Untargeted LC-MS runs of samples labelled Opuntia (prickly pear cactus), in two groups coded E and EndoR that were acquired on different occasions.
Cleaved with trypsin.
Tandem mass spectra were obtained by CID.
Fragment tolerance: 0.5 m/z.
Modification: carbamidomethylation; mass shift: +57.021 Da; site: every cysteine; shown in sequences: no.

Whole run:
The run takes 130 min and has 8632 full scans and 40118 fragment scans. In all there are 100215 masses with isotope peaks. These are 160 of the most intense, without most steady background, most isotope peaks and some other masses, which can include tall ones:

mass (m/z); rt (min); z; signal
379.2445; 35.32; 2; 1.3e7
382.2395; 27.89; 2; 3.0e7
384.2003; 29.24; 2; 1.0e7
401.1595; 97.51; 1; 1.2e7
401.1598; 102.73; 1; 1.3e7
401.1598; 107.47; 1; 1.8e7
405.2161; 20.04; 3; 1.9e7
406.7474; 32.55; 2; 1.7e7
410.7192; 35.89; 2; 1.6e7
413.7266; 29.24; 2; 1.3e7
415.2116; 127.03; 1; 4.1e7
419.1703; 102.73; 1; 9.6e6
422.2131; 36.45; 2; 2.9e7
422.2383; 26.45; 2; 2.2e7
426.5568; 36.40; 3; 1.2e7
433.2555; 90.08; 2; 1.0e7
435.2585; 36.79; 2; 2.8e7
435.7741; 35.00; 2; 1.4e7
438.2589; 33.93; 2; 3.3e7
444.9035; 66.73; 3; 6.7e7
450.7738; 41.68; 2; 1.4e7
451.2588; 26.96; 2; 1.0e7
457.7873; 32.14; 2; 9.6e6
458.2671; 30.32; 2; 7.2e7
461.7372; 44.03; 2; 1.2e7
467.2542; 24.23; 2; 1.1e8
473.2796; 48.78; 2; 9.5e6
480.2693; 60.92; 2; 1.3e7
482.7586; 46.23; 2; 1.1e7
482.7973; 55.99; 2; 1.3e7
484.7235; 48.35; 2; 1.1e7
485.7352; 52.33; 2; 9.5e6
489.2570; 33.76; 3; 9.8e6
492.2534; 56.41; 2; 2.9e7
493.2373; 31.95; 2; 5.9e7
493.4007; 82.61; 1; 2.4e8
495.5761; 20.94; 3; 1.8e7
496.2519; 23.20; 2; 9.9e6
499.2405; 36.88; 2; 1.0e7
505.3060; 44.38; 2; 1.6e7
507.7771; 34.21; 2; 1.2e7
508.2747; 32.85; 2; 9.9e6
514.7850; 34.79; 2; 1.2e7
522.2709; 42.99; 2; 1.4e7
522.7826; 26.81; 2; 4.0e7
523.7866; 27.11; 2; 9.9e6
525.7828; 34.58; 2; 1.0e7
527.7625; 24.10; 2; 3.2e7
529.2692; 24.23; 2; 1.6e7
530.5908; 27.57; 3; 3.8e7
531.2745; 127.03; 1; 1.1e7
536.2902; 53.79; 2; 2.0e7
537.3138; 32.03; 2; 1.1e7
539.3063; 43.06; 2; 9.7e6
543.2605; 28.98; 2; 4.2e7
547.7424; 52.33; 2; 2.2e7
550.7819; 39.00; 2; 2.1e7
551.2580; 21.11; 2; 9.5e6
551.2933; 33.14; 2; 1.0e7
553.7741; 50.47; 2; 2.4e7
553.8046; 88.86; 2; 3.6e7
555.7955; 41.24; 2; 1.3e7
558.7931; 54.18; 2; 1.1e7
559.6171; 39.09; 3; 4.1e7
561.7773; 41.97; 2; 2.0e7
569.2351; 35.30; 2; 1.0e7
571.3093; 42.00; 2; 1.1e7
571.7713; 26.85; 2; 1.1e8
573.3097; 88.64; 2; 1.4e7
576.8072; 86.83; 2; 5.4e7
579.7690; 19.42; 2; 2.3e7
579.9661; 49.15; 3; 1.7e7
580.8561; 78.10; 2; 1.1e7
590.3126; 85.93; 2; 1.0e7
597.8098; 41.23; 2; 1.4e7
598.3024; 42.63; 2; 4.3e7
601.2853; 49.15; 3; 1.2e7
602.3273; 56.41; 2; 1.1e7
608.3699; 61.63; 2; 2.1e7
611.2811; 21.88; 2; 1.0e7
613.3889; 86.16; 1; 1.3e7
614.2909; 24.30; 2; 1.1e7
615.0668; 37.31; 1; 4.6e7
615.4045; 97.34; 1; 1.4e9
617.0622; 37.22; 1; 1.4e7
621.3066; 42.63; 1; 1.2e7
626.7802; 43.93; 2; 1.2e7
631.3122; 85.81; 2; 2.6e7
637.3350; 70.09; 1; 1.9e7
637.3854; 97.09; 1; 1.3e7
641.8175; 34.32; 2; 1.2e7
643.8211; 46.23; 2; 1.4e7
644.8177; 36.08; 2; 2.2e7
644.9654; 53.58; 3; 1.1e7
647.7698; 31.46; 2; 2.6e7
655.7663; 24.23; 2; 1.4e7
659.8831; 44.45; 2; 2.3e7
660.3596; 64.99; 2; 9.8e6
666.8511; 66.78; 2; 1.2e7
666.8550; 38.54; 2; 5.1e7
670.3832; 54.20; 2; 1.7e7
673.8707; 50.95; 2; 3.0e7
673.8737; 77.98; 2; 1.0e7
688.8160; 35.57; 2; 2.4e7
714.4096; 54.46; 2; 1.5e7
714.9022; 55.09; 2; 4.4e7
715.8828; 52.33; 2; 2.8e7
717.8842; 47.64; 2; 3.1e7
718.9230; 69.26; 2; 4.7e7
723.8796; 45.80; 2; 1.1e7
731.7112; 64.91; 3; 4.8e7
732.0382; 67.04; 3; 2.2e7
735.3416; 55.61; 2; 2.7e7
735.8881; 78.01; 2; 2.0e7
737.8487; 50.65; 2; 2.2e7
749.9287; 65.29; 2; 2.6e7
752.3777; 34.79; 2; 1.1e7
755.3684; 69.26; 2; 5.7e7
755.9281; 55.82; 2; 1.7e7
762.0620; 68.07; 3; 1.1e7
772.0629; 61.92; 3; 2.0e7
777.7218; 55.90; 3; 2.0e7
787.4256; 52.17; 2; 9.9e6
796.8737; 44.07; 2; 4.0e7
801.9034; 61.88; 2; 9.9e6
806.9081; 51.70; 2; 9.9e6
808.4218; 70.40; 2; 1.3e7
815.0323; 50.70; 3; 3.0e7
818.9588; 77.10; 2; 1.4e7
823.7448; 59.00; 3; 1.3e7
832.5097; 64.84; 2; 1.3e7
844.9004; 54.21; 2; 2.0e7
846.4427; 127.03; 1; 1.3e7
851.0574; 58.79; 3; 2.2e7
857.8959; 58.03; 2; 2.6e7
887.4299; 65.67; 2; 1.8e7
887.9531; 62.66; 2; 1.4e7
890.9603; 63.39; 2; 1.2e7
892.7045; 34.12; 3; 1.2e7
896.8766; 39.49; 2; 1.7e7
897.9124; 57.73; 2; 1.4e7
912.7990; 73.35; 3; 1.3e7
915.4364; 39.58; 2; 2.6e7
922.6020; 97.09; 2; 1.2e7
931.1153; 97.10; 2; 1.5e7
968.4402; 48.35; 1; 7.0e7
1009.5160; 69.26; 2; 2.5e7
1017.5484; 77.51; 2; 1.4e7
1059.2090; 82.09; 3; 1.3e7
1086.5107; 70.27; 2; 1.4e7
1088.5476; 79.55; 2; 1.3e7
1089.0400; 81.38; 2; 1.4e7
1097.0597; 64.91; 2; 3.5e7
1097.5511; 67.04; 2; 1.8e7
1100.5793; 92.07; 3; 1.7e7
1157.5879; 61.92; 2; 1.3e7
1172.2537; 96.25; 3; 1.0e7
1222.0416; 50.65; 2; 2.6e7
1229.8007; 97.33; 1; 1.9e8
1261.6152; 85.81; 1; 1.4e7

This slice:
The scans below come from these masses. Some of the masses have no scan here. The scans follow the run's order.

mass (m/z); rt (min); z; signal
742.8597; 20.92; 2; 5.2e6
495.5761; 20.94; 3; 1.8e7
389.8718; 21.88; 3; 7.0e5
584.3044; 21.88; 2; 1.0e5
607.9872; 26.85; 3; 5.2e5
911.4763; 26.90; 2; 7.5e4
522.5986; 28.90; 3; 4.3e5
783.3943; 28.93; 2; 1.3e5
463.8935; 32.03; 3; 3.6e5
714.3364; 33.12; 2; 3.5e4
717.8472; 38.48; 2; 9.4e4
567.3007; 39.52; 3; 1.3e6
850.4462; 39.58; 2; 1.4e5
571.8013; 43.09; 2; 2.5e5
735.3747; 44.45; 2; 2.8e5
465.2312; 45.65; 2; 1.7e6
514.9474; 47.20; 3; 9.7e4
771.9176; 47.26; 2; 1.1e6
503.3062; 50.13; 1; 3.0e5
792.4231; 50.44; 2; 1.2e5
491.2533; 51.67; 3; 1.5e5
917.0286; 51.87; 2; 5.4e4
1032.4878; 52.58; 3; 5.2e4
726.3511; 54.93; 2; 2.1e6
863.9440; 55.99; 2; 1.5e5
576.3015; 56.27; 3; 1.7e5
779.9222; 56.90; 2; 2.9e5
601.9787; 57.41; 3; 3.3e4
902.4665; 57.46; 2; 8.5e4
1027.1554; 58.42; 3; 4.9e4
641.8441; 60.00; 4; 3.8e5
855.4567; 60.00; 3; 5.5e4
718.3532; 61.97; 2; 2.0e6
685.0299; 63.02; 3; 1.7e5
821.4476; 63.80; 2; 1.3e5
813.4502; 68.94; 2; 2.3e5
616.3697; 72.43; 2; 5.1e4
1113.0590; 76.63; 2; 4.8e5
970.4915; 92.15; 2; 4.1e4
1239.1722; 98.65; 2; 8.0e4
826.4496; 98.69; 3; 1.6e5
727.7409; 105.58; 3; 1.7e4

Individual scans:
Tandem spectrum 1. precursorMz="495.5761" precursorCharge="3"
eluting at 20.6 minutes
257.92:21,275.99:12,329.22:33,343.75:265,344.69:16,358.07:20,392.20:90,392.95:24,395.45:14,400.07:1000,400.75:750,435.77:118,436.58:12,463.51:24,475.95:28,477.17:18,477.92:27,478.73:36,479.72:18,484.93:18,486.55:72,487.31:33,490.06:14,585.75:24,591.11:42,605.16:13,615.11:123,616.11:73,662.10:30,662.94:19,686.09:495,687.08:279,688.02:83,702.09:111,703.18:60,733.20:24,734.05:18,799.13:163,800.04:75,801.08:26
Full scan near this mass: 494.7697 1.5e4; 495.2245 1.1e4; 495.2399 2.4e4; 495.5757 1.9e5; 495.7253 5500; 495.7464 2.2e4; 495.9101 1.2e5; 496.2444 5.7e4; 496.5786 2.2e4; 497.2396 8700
Assignment: KEEEVAPPAEEEK
ID confidence: 99%
Peaks accounted for:
702.09 → y6
799.13 → y7
400.07 → y7(2+)
435.77 → y8(2+)
615.11 → b5
686.09 → b6
343.75 → b6(2+)
392.20 → b7(2+)
687.08 → b6 13C
703.18 → y6 13C
800.04 → y7 13C

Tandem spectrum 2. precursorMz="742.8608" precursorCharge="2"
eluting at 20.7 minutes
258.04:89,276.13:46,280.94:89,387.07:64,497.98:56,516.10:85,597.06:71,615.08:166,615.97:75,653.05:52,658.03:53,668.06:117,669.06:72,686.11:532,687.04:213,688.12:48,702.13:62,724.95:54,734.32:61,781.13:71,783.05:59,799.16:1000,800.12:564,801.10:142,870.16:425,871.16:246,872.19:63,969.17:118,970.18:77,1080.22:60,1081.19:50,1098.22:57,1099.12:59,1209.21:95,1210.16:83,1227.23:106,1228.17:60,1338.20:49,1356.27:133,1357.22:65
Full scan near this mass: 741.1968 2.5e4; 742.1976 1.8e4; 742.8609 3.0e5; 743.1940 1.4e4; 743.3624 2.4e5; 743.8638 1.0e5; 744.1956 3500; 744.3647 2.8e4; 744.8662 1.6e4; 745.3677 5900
Same neutral mass as scan 1, at another charge and at about the same time. Recurring here: scan 1's b5, b6, y6 and y7.
Assignment: KEEEVAPPAEEEK
ID confidence: 99%
Peaks accounted for:
276.13 → y2
702.13 → y6
799.16 → y7
870.16 → y8
969.17 → y9
1098.22 → y10
1227.23 → y11
1356.27 → y12
258.04 → b2
516.10 → b4
615.08 → b5
686.11 → b6
783.05 → b7
1209.21 → b11
781.13 → y7-H2O
497.98 → b4-H2O
597.06 → b5-H2O
668.06 → b6-H2O
658.03 → a6
615.97 → b5 13C
687.04 → b6 13C
800.12 → y7 13C
871.16 → y8 13C
970.18 → y9 13C
1210.16 → b11 13C
1228.17 → y11 13C
1357.22 → y12 13C

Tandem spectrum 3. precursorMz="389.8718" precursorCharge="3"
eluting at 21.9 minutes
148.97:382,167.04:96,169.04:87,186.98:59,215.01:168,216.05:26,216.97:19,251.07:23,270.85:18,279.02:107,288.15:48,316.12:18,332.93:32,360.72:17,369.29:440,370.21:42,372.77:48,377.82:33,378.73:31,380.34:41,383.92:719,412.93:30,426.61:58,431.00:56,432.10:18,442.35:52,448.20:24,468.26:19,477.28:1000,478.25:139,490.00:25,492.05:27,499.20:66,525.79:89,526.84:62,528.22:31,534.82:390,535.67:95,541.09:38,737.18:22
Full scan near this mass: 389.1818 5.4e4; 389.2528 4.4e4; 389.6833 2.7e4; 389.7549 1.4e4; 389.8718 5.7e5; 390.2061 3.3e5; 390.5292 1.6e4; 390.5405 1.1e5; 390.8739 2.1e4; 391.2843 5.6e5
Assignment: VDTDPVVHASK
ID confidence: 99%
Peaks accounted for:
541.09 → y5
737.18 → y7
369.29 → y7(2+)
426.61 → y8(2+)
477.28 → y9(2+)
534.82 → y10(2+)
215.01 → b2
316.12 → b3
431.00 → b4
528.22 → b5
525.79 → y10-H2O(2+)
186.98 → a2
383.92 → precursor-H2O(3+)
432.10 → b4 13C

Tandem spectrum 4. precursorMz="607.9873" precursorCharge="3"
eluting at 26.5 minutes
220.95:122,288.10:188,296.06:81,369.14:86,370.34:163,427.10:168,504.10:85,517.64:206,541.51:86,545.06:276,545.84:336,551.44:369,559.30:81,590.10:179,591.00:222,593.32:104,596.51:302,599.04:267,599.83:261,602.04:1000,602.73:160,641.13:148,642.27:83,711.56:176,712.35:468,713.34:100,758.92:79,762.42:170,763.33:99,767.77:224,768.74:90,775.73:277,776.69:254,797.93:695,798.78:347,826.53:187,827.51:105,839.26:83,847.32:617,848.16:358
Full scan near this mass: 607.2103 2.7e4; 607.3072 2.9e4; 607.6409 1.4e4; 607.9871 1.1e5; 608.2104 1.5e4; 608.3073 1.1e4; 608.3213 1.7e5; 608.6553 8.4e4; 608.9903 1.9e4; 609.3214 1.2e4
Assignment: KVATPEQAQEVHSELR
ID confidence: 99%
Peaks accounted for:
288.10 → y2
504.10 → y4
599.04 → y10(2+)
712.35 → y12(2+)
762.42 → y13(2+)
797.93 → y14(2+)
847.32 → y15(2+)
767.77 → b14(2+)
758.92 → b14-H2O(2+)
602.04 → precursor-H2O(3+)

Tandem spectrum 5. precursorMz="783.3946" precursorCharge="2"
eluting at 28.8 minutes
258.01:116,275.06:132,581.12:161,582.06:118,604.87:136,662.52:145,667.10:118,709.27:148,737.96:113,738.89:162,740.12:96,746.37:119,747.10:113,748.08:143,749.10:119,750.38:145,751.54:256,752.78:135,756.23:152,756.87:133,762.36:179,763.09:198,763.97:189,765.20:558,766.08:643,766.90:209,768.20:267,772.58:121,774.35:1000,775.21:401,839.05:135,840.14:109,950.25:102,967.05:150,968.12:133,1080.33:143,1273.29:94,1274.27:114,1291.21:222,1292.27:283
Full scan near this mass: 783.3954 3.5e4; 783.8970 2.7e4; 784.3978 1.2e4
Assignment: ELDKLQTANYDQK
ID confidence: 99%
Peaks accounted for:
275.06 → y2
667.10 → y5
737.96 → y6
839.05 → y7
967.05 → y8
1080.33 → y9
604.87 → y10(2+)
1291.21 → b11
581.12 → b5-H2O
1273.29 → b11-H2O
1274.27 → b11-NH3
774.35 → precursor-H2O(2+)

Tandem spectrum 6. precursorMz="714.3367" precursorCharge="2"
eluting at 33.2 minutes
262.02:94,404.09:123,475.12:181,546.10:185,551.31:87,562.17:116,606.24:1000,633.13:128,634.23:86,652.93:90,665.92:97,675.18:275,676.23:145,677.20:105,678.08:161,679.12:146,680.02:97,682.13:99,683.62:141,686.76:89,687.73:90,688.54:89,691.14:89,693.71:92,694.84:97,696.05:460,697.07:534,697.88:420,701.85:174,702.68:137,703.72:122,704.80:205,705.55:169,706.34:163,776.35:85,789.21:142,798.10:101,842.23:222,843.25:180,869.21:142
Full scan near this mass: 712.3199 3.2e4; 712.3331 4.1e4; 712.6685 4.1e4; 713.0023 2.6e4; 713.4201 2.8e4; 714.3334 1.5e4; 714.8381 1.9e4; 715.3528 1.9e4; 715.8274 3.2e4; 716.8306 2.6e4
Assignment: SSEDYAAAAATATAK
ID confidence: 70%
Alternative assignments: anything else 30%
Peaks accounted for:
562.17 → y6
633.13 → y7
705.55 → precursor-H2O(2+)

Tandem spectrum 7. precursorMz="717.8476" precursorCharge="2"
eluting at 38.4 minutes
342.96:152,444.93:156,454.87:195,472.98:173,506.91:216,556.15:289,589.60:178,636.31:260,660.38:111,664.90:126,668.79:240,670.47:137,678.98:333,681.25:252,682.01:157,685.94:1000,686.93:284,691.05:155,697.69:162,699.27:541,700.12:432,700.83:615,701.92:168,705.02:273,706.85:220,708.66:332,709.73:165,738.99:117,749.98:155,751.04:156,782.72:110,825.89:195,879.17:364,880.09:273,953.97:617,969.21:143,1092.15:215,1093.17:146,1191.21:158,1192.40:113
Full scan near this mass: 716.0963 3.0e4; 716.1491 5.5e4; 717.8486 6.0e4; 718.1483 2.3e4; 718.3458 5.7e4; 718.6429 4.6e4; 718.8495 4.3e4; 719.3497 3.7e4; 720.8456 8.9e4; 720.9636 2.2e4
Assignment: NEVNVEAN[+0.9840]GGGFVK
ID confidence: 90%
Peaks accounted for:
506.91 → y5
678.98 → y7
749.98 → y8
879.17 → y9
1092.15 → y11
1191.21 → y12
342.96 → b3
556.15 → b5
738.99 → b7-NH3
708.66 → precursor-H2O(2+)
1093.17 → y11 13C
1192.40 → y12 13C

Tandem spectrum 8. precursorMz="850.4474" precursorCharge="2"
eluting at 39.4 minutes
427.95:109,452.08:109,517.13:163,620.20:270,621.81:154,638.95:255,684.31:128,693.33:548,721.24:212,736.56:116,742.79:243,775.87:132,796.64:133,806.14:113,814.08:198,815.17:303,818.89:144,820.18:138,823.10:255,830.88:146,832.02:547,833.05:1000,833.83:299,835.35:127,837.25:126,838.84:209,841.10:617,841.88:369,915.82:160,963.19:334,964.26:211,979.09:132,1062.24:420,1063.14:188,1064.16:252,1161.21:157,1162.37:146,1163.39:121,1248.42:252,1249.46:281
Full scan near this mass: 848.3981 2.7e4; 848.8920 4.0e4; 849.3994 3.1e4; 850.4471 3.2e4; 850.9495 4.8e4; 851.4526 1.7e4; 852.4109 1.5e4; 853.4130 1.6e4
Assignment: TNVHSVVNQGFGATIR
ID confidence: 99%
Peaks accounted for:
517.13 → y5
721.24 → y7
963.19 → y9
1062.24 → y10
1161.21 → y11
1248.42 → y12
693.33 → y13(2+)
742.79 → y14(2+)
452.08 → b4
979.09 → b9
620.20 → b6-H2O
833.05 → b8-H2O
841.10 → precursor-H2O(2+)
964.26 → y9 13C
1063.14 → y10 13C
1162.37 → y11 13C

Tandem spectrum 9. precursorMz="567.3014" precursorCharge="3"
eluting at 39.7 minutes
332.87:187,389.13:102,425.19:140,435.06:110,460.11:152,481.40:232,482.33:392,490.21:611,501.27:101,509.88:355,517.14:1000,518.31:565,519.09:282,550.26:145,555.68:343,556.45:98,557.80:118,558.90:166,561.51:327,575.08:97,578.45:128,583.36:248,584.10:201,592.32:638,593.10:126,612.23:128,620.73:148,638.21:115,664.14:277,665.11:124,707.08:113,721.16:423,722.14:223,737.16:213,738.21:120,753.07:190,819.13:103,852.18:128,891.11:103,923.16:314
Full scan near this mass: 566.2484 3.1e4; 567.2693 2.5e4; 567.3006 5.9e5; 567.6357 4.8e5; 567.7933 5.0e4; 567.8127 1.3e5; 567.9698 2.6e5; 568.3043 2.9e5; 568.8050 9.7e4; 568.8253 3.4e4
Assignment: TNVHSVVNQGFGATIR
ID confidence: 99%
Peaks accounted for:
389.13 → y3
460.11 → y4
517.14 → y5
664.14 → y6
721.16 → y7
425.19 → y8(2+)
482.33 → y9(2+)
638.21 → b6
737.16 → b7
490.21 → b9(2+)
592.32 → b11(2+)
620.73 → b12(2+)
665.11 → y6 13C
722.14 → y7 13C
738.21 → b7 13C

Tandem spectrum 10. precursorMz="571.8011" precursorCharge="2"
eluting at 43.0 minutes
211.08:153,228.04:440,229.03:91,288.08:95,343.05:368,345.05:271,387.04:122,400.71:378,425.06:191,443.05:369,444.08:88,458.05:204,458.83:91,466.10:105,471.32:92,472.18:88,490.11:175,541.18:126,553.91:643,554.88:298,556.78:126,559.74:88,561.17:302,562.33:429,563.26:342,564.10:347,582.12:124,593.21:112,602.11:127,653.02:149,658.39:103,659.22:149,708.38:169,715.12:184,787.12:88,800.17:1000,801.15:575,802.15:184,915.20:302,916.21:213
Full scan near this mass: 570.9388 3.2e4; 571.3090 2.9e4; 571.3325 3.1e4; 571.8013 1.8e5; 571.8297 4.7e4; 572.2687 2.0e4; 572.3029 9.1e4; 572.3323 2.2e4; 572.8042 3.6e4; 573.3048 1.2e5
Assignment: NLDPAAAPFAR
ID confidence: 90%
Peaks accounted for:
490.11 → y4
561.17 → y5
800.17 → y8
400.71 → y8(2+)
915.20 → y9
458.05 → y9(2+)
228.04 → b2
343.05 → b3
582.12 → b6
653.02 → b7
211.08 → b2-NH3
564.10 → b6-H2O
562.33 → precursor-H2O(2+)
801.15 → y8 13C
916.21 → y9 13C

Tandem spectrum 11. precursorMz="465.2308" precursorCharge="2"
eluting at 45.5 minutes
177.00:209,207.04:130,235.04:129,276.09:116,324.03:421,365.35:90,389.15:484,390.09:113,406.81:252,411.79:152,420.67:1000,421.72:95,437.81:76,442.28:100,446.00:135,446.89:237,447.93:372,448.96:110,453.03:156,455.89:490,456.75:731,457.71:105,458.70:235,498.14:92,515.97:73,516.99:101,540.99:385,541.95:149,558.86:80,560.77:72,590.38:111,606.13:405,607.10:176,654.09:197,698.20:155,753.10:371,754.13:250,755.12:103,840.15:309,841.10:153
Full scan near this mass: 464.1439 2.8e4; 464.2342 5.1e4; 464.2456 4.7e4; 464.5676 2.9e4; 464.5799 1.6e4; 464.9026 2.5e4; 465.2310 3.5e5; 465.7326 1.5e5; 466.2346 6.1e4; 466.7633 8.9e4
Assignment: KFLGCFSA
ID confidence: 80%
Alternative assignments: anything else 20%
Peaks accounted for:
177.00 → y2
324.03 → y3
540.99 → y5
654.09 → y6
276.09 → b2
389.15 → b3
446.00 → b4
606.13 → b5
753.10 → b6
840.15 → b7
420.67 → b7(2+)
455.89 → precursor-H2O(2+)
390.09 → b3 13C
541.95 → y5 13C
607.10 → b5 13C
841.10 → b7 13C

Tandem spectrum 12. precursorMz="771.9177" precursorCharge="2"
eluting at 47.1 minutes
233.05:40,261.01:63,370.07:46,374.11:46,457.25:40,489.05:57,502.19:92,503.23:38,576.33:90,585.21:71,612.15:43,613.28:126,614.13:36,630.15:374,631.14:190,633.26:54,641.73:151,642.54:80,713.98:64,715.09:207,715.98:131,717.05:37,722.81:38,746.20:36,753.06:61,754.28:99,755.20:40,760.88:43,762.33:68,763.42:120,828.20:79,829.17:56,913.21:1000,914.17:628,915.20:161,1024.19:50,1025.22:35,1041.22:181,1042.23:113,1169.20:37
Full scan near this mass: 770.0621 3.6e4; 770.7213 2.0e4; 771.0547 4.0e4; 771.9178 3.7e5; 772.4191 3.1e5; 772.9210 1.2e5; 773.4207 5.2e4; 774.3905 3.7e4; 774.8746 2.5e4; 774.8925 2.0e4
Assignment: IFLQQPTPESNLR
ID confidence: 99%
Peaks accounted for:
489.05 → y4
715.09 → y6
913.21 → y8
457.25 → y8(2+)
1041.22 → y9
1169.20 → y10
585.21 → y10(2+)
641.73 → y11(2+)
261.01 → b2
374.11 → b3
502.19 → b4
630.15 → b5
828.20 → b7
1024.19 → y9-NH3
576.33 → y10-H2O(2+)
612.15 → b5-H2O
613.28 → b5-NH3
233.05 → a2
503.23 → b4 13C
614.13 → b5-NH3 13C
631.14 → b5 13C
914.17 → y8 13C
1025.22 → y9-NH3 13C
1042.23 → y9 13C

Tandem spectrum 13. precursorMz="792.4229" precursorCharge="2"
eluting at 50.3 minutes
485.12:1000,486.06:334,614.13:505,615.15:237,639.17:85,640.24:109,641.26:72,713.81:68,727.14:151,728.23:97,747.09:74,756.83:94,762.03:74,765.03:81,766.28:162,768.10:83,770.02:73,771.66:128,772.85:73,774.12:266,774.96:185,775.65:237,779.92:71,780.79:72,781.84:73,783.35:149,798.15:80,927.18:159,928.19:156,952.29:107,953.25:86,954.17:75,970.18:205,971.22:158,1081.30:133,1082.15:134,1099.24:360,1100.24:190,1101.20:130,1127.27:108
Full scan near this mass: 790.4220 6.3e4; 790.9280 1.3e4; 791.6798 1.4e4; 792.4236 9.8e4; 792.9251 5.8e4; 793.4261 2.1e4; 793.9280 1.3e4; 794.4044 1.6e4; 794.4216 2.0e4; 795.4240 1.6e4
Assignment: not identified

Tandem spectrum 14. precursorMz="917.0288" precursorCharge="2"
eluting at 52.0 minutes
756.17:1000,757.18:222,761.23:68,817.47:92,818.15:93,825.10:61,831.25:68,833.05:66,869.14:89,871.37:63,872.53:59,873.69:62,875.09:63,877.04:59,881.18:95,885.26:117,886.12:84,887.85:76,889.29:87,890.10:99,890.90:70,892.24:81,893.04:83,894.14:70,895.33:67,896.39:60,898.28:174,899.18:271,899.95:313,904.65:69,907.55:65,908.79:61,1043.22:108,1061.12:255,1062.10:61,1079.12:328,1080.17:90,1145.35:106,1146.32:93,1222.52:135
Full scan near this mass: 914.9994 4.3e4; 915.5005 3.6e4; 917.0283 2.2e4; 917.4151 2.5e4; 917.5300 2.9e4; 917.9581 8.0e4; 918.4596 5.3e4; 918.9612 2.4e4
Assignment: LAYVLQGTGVAGIEVSKK
ID confidence: 50%
Alternative assignments: anything else 50%
Peaks accounted for:
825.10 → y16(2+)

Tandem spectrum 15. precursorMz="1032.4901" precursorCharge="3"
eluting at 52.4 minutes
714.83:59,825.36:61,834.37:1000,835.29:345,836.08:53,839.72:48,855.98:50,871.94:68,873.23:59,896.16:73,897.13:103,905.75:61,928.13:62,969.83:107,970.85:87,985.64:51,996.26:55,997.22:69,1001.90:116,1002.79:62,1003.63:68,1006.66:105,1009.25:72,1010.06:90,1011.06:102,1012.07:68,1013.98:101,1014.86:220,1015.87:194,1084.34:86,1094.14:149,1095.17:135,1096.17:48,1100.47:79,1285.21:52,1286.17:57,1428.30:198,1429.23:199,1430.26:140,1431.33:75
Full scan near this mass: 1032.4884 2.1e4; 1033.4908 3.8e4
Assignment: VSTVHSM[+15.9949]AVLGQSDPPSTGAFNPAYADTMK
ID confidence: 60%
Alternative assignments: anything else 40%
Peaks accounted for:
896.16 → y8
1010.06 → y9
1285.21 → y12
834.37 → y16(2+)
1084.34 → y21(2+)
1286.17 → y25(2+)
928.13 → b9
1428.30 → b14
905.75 → b18(2+)
969.83 → b20(2+)
1100.47 → b22(2+)
897.13 → b18-NH3(2+) or b18-H2O(2+)
1429.23 → b14 13C

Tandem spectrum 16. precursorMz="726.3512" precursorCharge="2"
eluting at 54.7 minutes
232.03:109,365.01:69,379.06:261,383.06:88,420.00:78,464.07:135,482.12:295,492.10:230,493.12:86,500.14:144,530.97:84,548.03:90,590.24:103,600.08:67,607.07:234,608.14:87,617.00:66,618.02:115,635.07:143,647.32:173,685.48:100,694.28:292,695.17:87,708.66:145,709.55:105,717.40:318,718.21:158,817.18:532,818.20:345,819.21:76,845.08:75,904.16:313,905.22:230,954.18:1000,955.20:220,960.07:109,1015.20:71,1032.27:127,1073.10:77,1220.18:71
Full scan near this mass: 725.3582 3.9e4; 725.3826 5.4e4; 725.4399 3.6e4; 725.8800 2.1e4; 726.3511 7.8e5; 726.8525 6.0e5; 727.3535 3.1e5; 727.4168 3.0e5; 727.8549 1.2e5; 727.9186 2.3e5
Assignment: TGNM[+15.9949]QSPIDLFGR
ID confidence: 99%
Peaks accounted for:
232.03 → y2
379.06 → y3
492.10 → y4
607.07 → y5
817.18 → y7
904.16 → y8
1032.27 → y9
590.24 → y10(2+)
647.32 → y11(2+)
420.00 → b4
548.03 → b5
635.07 → b6
845.08 → b8
960.07 → b9
1073.10 → b10
1220.18 → b11
1015.20 → y9-NH3
530.97 → b5-NH3
617.00 → b6-H2O
618.02 → b6-NH3
717.40 → precursor-H2O(2+)
493.12 → y4 13C
608.14 → y5 13C
818.20 → y7 13C
905.22 → y8 13C

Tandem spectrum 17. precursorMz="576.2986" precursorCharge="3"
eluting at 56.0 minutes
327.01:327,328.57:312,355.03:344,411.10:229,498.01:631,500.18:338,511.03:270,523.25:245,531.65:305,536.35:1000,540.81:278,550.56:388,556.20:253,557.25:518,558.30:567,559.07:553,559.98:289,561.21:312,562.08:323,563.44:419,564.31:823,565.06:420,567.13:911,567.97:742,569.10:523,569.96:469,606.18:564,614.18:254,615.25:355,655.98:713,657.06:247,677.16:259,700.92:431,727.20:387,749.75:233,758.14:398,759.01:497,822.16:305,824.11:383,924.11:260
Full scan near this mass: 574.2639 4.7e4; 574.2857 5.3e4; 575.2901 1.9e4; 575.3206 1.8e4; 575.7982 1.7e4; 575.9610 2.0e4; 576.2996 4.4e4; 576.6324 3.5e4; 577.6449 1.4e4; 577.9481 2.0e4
Assignment: LSSVVQISSGISAYCR
ID confidence: 90%
Peaks accounted for:
498.01 → y3
655.98 → y5
557.25 → y10(2+)
614.18 → b6
727.20 → b7
536.35 → b11(2+)
615.25 → b13(2+)
657.06 → y5 13C

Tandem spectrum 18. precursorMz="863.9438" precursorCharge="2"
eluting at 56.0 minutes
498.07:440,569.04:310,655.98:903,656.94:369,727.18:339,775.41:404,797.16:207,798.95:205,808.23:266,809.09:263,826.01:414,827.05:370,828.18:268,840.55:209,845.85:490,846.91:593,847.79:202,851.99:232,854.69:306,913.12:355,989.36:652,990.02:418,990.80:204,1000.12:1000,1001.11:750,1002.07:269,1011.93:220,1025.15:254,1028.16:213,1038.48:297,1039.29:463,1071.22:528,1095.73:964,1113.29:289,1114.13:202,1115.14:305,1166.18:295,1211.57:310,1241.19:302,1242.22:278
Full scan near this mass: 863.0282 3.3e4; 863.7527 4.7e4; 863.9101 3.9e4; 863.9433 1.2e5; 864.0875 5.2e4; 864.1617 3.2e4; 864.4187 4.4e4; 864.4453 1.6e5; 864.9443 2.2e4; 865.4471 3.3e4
The same neutral mass as scan 17, in a different charge state and at about the same time. Shared peaks include scan 17's b7, y3 and y5.
Assignment: LSSVVQISSGISAYCR
ID confidence: 99%
Peaks accounted for:
498.07 → y3
569.04 → y4
655.98 → y5
826.01 → y7
913.12 → y8
1000.12 → y9
1113.29 → y10
1241.19 → y11
727.18 → b7
1071.22 → b11
808.23 → y7-H2O
797.16 → b8-NH3
854.69 → precursor-H2O(2+)
656.94 → y5 13C
1001.11 → y9 13C
1114.13 → y10 13C
1242.22 → y11 13C

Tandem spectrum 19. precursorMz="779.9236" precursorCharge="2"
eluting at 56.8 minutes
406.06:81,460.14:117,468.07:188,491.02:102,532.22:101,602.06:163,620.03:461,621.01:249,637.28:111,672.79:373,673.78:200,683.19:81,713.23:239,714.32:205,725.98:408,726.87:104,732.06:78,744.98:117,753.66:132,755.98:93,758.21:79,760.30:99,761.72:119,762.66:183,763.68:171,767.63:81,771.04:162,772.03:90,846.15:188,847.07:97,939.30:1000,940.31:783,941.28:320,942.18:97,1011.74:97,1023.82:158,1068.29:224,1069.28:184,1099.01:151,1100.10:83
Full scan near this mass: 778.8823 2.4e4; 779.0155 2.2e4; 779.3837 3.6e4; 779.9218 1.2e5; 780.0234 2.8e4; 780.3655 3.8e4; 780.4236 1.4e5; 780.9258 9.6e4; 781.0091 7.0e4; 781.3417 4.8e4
Assignment: not identified

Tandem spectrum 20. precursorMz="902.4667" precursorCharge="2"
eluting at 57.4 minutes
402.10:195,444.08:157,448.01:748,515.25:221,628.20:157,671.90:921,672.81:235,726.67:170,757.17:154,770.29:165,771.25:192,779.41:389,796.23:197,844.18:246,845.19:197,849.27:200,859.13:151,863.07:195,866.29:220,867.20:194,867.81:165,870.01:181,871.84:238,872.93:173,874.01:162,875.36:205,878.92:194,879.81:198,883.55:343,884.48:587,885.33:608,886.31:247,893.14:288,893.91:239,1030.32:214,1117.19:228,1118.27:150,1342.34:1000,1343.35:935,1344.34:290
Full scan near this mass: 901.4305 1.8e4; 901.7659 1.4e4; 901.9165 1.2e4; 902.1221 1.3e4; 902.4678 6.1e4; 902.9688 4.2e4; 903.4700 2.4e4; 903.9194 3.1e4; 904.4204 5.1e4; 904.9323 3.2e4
Assignment: VFSQPQSGESELLNLR
ID confidence: 99%
Peaks accounted for:
402.10 → y3
515.25 → y4
628.20 → y5
844.18 → y7
1030.32 → y9
1117.19 → y10
1342.34 → y12
671.90 → y12(2+)
779.41 → y14(2+)
444.08 → b4-H2O
757.17 → y6 or b7-NH3
893.14 → precursor-H2O(2+)
1118.27 → y10 13C
1343.35 → y12 13C

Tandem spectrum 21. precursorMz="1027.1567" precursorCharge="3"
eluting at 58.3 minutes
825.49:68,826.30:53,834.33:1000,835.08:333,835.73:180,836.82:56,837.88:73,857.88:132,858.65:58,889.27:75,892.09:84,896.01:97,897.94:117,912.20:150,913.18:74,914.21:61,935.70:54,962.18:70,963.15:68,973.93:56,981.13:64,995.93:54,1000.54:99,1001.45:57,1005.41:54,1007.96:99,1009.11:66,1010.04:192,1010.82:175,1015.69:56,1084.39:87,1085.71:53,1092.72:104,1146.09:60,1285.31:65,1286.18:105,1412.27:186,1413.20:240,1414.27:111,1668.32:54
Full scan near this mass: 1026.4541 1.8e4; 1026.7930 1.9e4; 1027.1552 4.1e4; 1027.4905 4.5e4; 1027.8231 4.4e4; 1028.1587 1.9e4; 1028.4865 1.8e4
Assignment: VSTVHSMAVLGQSDPPSTGAFNPAYADTMK
ID confidence: 90%
Peaks accounted for:
896.01 → y8
1010.04 → y9
1285.31 → y12
834.33 → y16(2+)
1084.39 → y21(2+)
912.20 → b9
1412.27 → b14
897.94 → b18(2+)
1092.72 → b22(2+)
892.09 → y17(2+) or y26-H2O(3+)
913.18 → b9 13C

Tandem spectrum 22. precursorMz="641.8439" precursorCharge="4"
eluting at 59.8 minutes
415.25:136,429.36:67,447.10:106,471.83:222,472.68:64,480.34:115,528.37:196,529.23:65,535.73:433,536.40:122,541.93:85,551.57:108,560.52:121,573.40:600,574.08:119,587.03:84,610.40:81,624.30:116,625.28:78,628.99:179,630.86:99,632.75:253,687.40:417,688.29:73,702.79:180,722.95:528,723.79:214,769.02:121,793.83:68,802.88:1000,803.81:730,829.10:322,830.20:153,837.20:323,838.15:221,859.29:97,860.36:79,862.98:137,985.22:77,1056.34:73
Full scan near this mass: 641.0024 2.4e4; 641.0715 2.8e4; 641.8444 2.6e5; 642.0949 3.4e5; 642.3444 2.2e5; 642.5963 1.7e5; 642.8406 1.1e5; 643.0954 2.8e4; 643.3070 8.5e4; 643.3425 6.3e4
Assignment: ESNKPYGAICASPALVLEPHGLLK
ID confidence: 90%
Peaks accounted for:
687.40 → y13(2+)
722.95 → y14(2+)
802.88 → y15(2+)
535.73 → y15(3+)
573.40 → y16(3+)
702.79 → y20(3+)
630.86 → b12-H2O(2+)
528.37 → a5

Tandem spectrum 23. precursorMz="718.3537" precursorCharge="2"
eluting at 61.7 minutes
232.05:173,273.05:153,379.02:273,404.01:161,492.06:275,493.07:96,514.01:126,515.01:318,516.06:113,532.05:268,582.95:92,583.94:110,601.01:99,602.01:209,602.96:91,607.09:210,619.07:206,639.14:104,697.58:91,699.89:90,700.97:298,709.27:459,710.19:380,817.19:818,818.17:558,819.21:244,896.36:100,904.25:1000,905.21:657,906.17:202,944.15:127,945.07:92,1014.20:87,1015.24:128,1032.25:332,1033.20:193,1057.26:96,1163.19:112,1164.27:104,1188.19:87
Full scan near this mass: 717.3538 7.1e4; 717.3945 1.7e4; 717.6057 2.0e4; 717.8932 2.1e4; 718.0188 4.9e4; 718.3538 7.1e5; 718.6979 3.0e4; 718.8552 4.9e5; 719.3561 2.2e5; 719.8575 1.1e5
Compared with scan 16, the neutral mass is about 15.99 Da lighter. Recurring here: that scan's y2, y3, y4, y5, y7, y8 and y9. Moved by the same mass: that scan's b4 to 404.01, b5 to 532.05, b6 to 619.07, b9 to 944.15, b10 to 1057.26.
Assignment: TGNMQSPIDLFGR
ID confidence: 99%
Peaks accounted for:
232.05 → y2
379.02 → y3
492.06 → y4
607.09 → y5
817.19 → y7
904.25 → y8
1032.25 → y9
639.14 → y11(2+)
273.05 → b3
404.01 → b4
532.05 → b5
619.07 → b6
944.15 → b9
1057.26 → b10
514.01 → b5-H2O
515.01 → b5-NH3
601.01 → b6-H2O
602.01 → b6-NH3
709.27 → precursor-H2O(2+)
493.07 → y4 13C
516.06 → b5-NH3 13C
602.96 → b6-NH3 13C
818.17 → y7 13C
905.21 → y8 13C
945.07 → b9 13C
1033.20 → y9 13C

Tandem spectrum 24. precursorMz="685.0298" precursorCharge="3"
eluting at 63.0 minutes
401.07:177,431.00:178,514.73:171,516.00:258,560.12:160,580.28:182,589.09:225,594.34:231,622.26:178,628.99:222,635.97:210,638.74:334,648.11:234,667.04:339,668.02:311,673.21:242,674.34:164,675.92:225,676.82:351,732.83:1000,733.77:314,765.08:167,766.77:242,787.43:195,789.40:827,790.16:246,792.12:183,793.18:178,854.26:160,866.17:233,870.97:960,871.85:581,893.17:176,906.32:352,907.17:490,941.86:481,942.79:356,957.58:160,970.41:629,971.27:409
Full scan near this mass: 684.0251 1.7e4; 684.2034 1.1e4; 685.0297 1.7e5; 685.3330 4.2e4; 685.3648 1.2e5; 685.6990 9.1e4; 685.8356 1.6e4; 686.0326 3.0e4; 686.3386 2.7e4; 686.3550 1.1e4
Assignment: LGAAYLGLHQYTEAIAAYK
ID confidence: 99%
Peaks accounted for:
648.11 → y11(2+)
732.83 → y13(2+)
789.40 → y14(2+)
870.97 → y15(2+)
906.32 → y16(2+)
941.86 → y17(2+)
970.41 → y18(2+)
594.34 → b11(2+)
635.97 → b12-H2O(2+)

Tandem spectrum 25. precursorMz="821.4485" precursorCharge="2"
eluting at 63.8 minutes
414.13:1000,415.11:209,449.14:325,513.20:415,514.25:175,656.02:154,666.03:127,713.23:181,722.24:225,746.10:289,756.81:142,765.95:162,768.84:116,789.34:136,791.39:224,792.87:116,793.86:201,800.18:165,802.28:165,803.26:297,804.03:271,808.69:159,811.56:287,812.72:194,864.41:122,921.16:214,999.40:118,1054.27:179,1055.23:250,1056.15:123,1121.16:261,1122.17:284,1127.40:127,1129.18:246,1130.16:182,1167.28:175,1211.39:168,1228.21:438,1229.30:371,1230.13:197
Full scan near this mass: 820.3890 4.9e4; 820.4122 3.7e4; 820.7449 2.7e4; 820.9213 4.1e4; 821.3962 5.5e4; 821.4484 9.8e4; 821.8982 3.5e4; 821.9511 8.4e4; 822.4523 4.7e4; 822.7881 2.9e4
Assignment: M[+15.9949]VDILNEQGIVPGIK
ID confidence: 90%
Peaks accounted for:
414.13 → y4
513.20 → y5
1054.27 → y10
1167.28 → y11
1129.18 → b10
1228.21 → b11
1211.39 → b11-NH3
415.11 → y4 13C
514.25 → y5 13C
1130.16 → b10 13C
1229.30 → b11 13C

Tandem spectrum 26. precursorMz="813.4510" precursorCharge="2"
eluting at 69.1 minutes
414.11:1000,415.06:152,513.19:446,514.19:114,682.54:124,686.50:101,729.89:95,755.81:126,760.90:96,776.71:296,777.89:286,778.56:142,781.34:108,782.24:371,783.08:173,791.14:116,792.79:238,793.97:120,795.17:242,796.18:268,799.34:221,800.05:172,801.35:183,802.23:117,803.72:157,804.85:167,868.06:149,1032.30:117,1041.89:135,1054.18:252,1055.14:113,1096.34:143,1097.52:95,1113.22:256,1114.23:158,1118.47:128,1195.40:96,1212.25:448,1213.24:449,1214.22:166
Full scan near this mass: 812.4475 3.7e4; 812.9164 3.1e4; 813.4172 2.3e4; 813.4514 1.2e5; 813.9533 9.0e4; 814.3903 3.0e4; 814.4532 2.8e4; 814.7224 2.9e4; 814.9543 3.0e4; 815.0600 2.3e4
Against scan 25, the neutral mass is about 15.99 Da lighter. Shared peaks include that scan's y4, y5 and y10. Moved by the same mass: scan 25's b10 to 1113.22, b11 to 1212.25.
Assignment: MVDILNEQGIVPGIK
ID confidence: 90%
Peaks accounted for:
414.11 → y4
513.19 → y5
1054.18 → y10
1113.22 → b10
1212.25 → b11
1096.34 → b10-NH3
1195.40 → b11-NH3
415.06 → y4 13C
514.19 → y5 13C
1055.14 → y10 13C
1097.52 → b10-NH3 13C
1114.23 → b10 13C

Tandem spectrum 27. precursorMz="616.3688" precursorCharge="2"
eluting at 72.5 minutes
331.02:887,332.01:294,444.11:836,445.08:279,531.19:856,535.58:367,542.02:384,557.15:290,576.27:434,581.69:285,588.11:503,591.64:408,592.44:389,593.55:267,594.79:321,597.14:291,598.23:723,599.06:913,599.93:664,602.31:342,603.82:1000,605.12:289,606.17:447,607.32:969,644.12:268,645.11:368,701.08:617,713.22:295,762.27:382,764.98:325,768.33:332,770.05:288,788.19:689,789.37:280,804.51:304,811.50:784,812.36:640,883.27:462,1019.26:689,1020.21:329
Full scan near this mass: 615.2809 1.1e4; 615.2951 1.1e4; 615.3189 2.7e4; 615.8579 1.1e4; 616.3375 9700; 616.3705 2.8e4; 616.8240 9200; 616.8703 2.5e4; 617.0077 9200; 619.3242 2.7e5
Assignment: VLDFLISLPSK
ID confidence: 50%
Alternative assignments: VIDFLISLPSK 50%
Peaks accounted for (best match):
331.02 → y3
444.11 → y4
531.19 → y5
644.12 → y6
1019.26 → y9
588.11 → b5
701.08 → b6
788.19 → b7
607.32 → precursor-H2O(2+)
445.08 → y4 13C
789.37 → b7 13C
1020.21 → y9 13C

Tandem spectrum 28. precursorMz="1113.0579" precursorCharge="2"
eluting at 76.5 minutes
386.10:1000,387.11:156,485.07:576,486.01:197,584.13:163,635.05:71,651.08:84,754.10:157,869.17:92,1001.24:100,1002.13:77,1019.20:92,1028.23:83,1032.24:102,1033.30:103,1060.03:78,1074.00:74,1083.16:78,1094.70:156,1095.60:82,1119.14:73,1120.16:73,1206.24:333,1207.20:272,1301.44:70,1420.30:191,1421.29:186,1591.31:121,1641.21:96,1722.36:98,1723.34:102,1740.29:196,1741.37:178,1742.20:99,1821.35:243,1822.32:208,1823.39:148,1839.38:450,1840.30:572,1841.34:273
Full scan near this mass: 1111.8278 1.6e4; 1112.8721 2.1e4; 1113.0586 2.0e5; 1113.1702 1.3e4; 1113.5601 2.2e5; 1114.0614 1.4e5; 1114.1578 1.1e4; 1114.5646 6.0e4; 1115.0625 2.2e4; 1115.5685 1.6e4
Assignment: LTASFDGIDVSSYDGLVVPGGR
ID confidence: 90%
Peaks accounted for:
386.10 → y4
485.07 → y5
584.13 → y6
754.10 → y8
869.17 → y9
1032.24 → y10
1119.14 → y11
1206.24 → y12
1420.30 → y14
635.05 → b6
1019.20 → b10
1001.24 → b10-H2O
387.11 → y4 13C
486.01 → y5 13C
1002.13 → b10-H2O 13C
1207.20 → y12 13C
1421.29 → y14 13C

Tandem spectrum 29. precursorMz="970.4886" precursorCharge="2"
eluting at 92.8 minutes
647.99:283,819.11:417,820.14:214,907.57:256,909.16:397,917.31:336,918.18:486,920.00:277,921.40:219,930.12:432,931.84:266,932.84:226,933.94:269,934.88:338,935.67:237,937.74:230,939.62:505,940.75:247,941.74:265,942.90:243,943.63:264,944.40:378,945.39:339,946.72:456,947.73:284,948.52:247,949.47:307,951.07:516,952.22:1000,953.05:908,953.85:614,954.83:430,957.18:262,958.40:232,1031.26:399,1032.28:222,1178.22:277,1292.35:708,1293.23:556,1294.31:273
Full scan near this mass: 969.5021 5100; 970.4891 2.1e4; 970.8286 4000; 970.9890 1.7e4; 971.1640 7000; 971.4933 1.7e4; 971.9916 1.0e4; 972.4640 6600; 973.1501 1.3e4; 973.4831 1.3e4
Assignment: DGFTNINFLVDDVLETK
ID confidence: 90%
Peaks accounted for:
819.11 → y7
918.18 → y8
1031.26 → y9
1178.22 → y10
1292.35 → y11
647.99 → b6
909.16 → b8
820.14 → y7 13C
1032.28 → y9 13C
1293.23 → y11 13C

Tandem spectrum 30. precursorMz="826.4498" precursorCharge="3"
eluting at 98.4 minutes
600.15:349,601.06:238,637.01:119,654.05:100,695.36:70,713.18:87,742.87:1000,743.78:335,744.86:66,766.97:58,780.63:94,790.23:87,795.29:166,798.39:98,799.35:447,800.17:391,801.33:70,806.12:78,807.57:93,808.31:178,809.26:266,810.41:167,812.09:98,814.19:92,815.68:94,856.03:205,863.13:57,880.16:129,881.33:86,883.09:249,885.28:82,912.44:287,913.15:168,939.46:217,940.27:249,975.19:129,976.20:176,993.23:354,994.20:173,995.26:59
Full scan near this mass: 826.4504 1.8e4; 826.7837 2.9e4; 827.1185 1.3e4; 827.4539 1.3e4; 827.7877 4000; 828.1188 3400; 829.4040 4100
Assignment: GYNYGVILIPEGLIDFIPEVQK
ID confidence: 90%
Peaks accounted for:
600.15 → y5
713.18 → y6
975.19 → y8
742.87 → y13(2+)
799.35 → y14(2+)
856.03 → y15(2+)
912.44 → y16(2+)
654.05 → b6
766.97 → b7
880.16 → b8
993.23 → b9
809.26 → b15(2+)
939.46 → b17(2+)
637.01 → b6-NH3
863.13 → b8-NH3
881.33 → b8 13C
994.20 → b9 13C

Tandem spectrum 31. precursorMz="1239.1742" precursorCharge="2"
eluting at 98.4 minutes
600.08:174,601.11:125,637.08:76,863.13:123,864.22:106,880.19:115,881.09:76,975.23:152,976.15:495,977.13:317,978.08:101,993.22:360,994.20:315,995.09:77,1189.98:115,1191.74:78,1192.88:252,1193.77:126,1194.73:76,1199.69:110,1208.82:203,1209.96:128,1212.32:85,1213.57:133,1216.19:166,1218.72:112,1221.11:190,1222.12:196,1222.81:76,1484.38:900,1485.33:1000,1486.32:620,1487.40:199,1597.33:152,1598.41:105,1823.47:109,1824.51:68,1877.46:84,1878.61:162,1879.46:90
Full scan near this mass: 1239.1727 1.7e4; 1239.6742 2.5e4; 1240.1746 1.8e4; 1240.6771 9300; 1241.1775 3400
The same neutral mass as scan 30, in a different charge state and at about the same time. Shared peaks include that scan's b8, b9, y5 and y8.
Assignment: GYNYGVILIPEGLIDFIPEVQK
ID confidence: 60%
Alternative assignments: anything else 40%
Peaks accounted for:
600.08 → y5
975.23 → y8
1484.38 → y13
880.19 → b8
993.22 → b9
637.08 → b6-NH3
863.13 → b8-NH3
976.15 → b9-NH3
881.09 → b8 13C
977.13 → b9-NH3 13C
1485.33 → y13 13C

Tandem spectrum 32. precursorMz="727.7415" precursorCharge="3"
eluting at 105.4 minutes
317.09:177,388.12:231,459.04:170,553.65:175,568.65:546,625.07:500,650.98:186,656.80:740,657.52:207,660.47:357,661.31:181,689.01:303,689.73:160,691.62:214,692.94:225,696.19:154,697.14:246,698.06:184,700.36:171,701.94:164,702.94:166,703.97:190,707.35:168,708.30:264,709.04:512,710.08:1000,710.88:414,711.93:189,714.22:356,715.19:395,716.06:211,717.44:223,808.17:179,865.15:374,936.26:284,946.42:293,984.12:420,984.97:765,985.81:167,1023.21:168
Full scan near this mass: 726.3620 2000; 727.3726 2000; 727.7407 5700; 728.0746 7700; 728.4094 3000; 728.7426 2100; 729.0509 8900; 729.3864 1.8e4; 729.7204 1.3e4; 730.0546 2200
Assignment: NVPVAAAAAAAAAVVASSMVAAVAK
ID confidence: 90%
Peaks accounted for:
317.09 → y3
388.12 → y4
709.04 → y16(2+)
936.26 → y22(2+)
984.97 → y23(2+)
650.98 → b16-H2O(2+)

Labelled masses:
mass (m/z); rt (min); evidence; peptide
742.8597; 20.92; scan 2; KEEEVAPPAEEEK
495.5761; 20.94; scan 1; KEEEVAPPAEEEK
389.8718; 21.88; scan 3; VDTDPVVHASK
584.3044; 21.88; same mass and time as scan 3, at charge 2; VDTDPVVHASK
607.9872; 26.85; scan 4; KVATPEQAQEVHSELR
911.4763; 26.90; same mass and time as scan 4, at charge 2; KVATPEQAQEVHSELR
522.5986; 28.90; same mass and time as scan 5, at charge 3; ELDKLQTANYDQK
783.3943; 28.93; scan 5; ELDKLQTANYDQK
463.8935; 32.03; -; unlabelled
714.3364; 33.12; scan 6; SSEDYAAAAATATAK (uncertain)
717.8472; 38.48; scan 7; NEVNVEAN[+0.9840]GGGFVK
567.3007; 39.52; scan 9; TNVHSVVNQGFGATIR
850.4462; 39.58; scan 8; TNVHSVVNQGFGATIR
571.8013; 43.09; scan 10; NLDPAAAPFAR
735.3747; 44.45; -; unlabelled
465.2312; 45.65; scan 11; KFLGCFSA (uncertain)
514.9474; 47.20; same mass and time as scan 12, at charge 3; IFLQQPTPESNLR
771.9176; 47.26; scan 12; IFLQQPTPESNLR
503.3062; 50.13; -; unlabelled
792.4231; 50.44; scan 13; unlabelled
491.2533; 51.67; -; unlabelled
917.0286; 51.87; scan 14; LAYVLQGTGVAGIEVSKK (uncertain)
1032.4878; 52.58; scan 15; VSTVHSM[+15.9949]AVLGQSDPPSTGAFNPAYADTMK (uncertain)
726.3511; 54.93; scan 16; TGNM[+15.9949]QSPIDLFGR
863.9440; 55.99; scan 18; LSSVVQISSGISAYCR
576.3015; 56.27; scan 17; LSSVVQISSGISAYCR
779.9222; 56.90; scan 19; unlabelled
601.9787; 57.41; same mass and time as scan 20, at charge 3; VFSQPQSGESELLNLR
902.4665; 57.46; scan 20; VFSQPQSGESELLNLR
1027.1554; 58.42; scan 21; VSTVHSMAVLGQSDPPSTGAFNPAYADTMK
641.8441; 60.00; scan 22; ESNKPYGAICASPALVLEPHGLLK
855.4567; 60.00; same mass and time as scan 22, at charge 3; ESNKPYGAICASPALVLEPHGLLK
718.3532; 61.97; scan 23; TGNMQSPIDLFGR
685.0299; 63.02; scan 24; LGAAYLGLHQYTEAIAAYK
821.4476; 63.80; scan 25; M[+15.9949]VDILNEQGIVPGIK
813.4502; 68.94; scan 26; MVDILNEQGIVPGIK
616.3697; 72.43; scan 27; VLDFLISLPSK (I or L uncertain)
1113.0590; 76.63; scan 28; LTASFDGIDVSSYDGLVVPGGR
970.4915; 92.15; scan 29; DGFTNINFLVDDVLETK
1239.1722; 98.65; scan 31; GYNYGVILIPEGLIDFIPEVQK (uncertain)
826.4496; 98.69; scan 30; GYNYGVILIPEGLIDFIPEVQK
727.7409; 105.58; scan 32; NVPVAAAAAAAAAVVASSMVAAVAK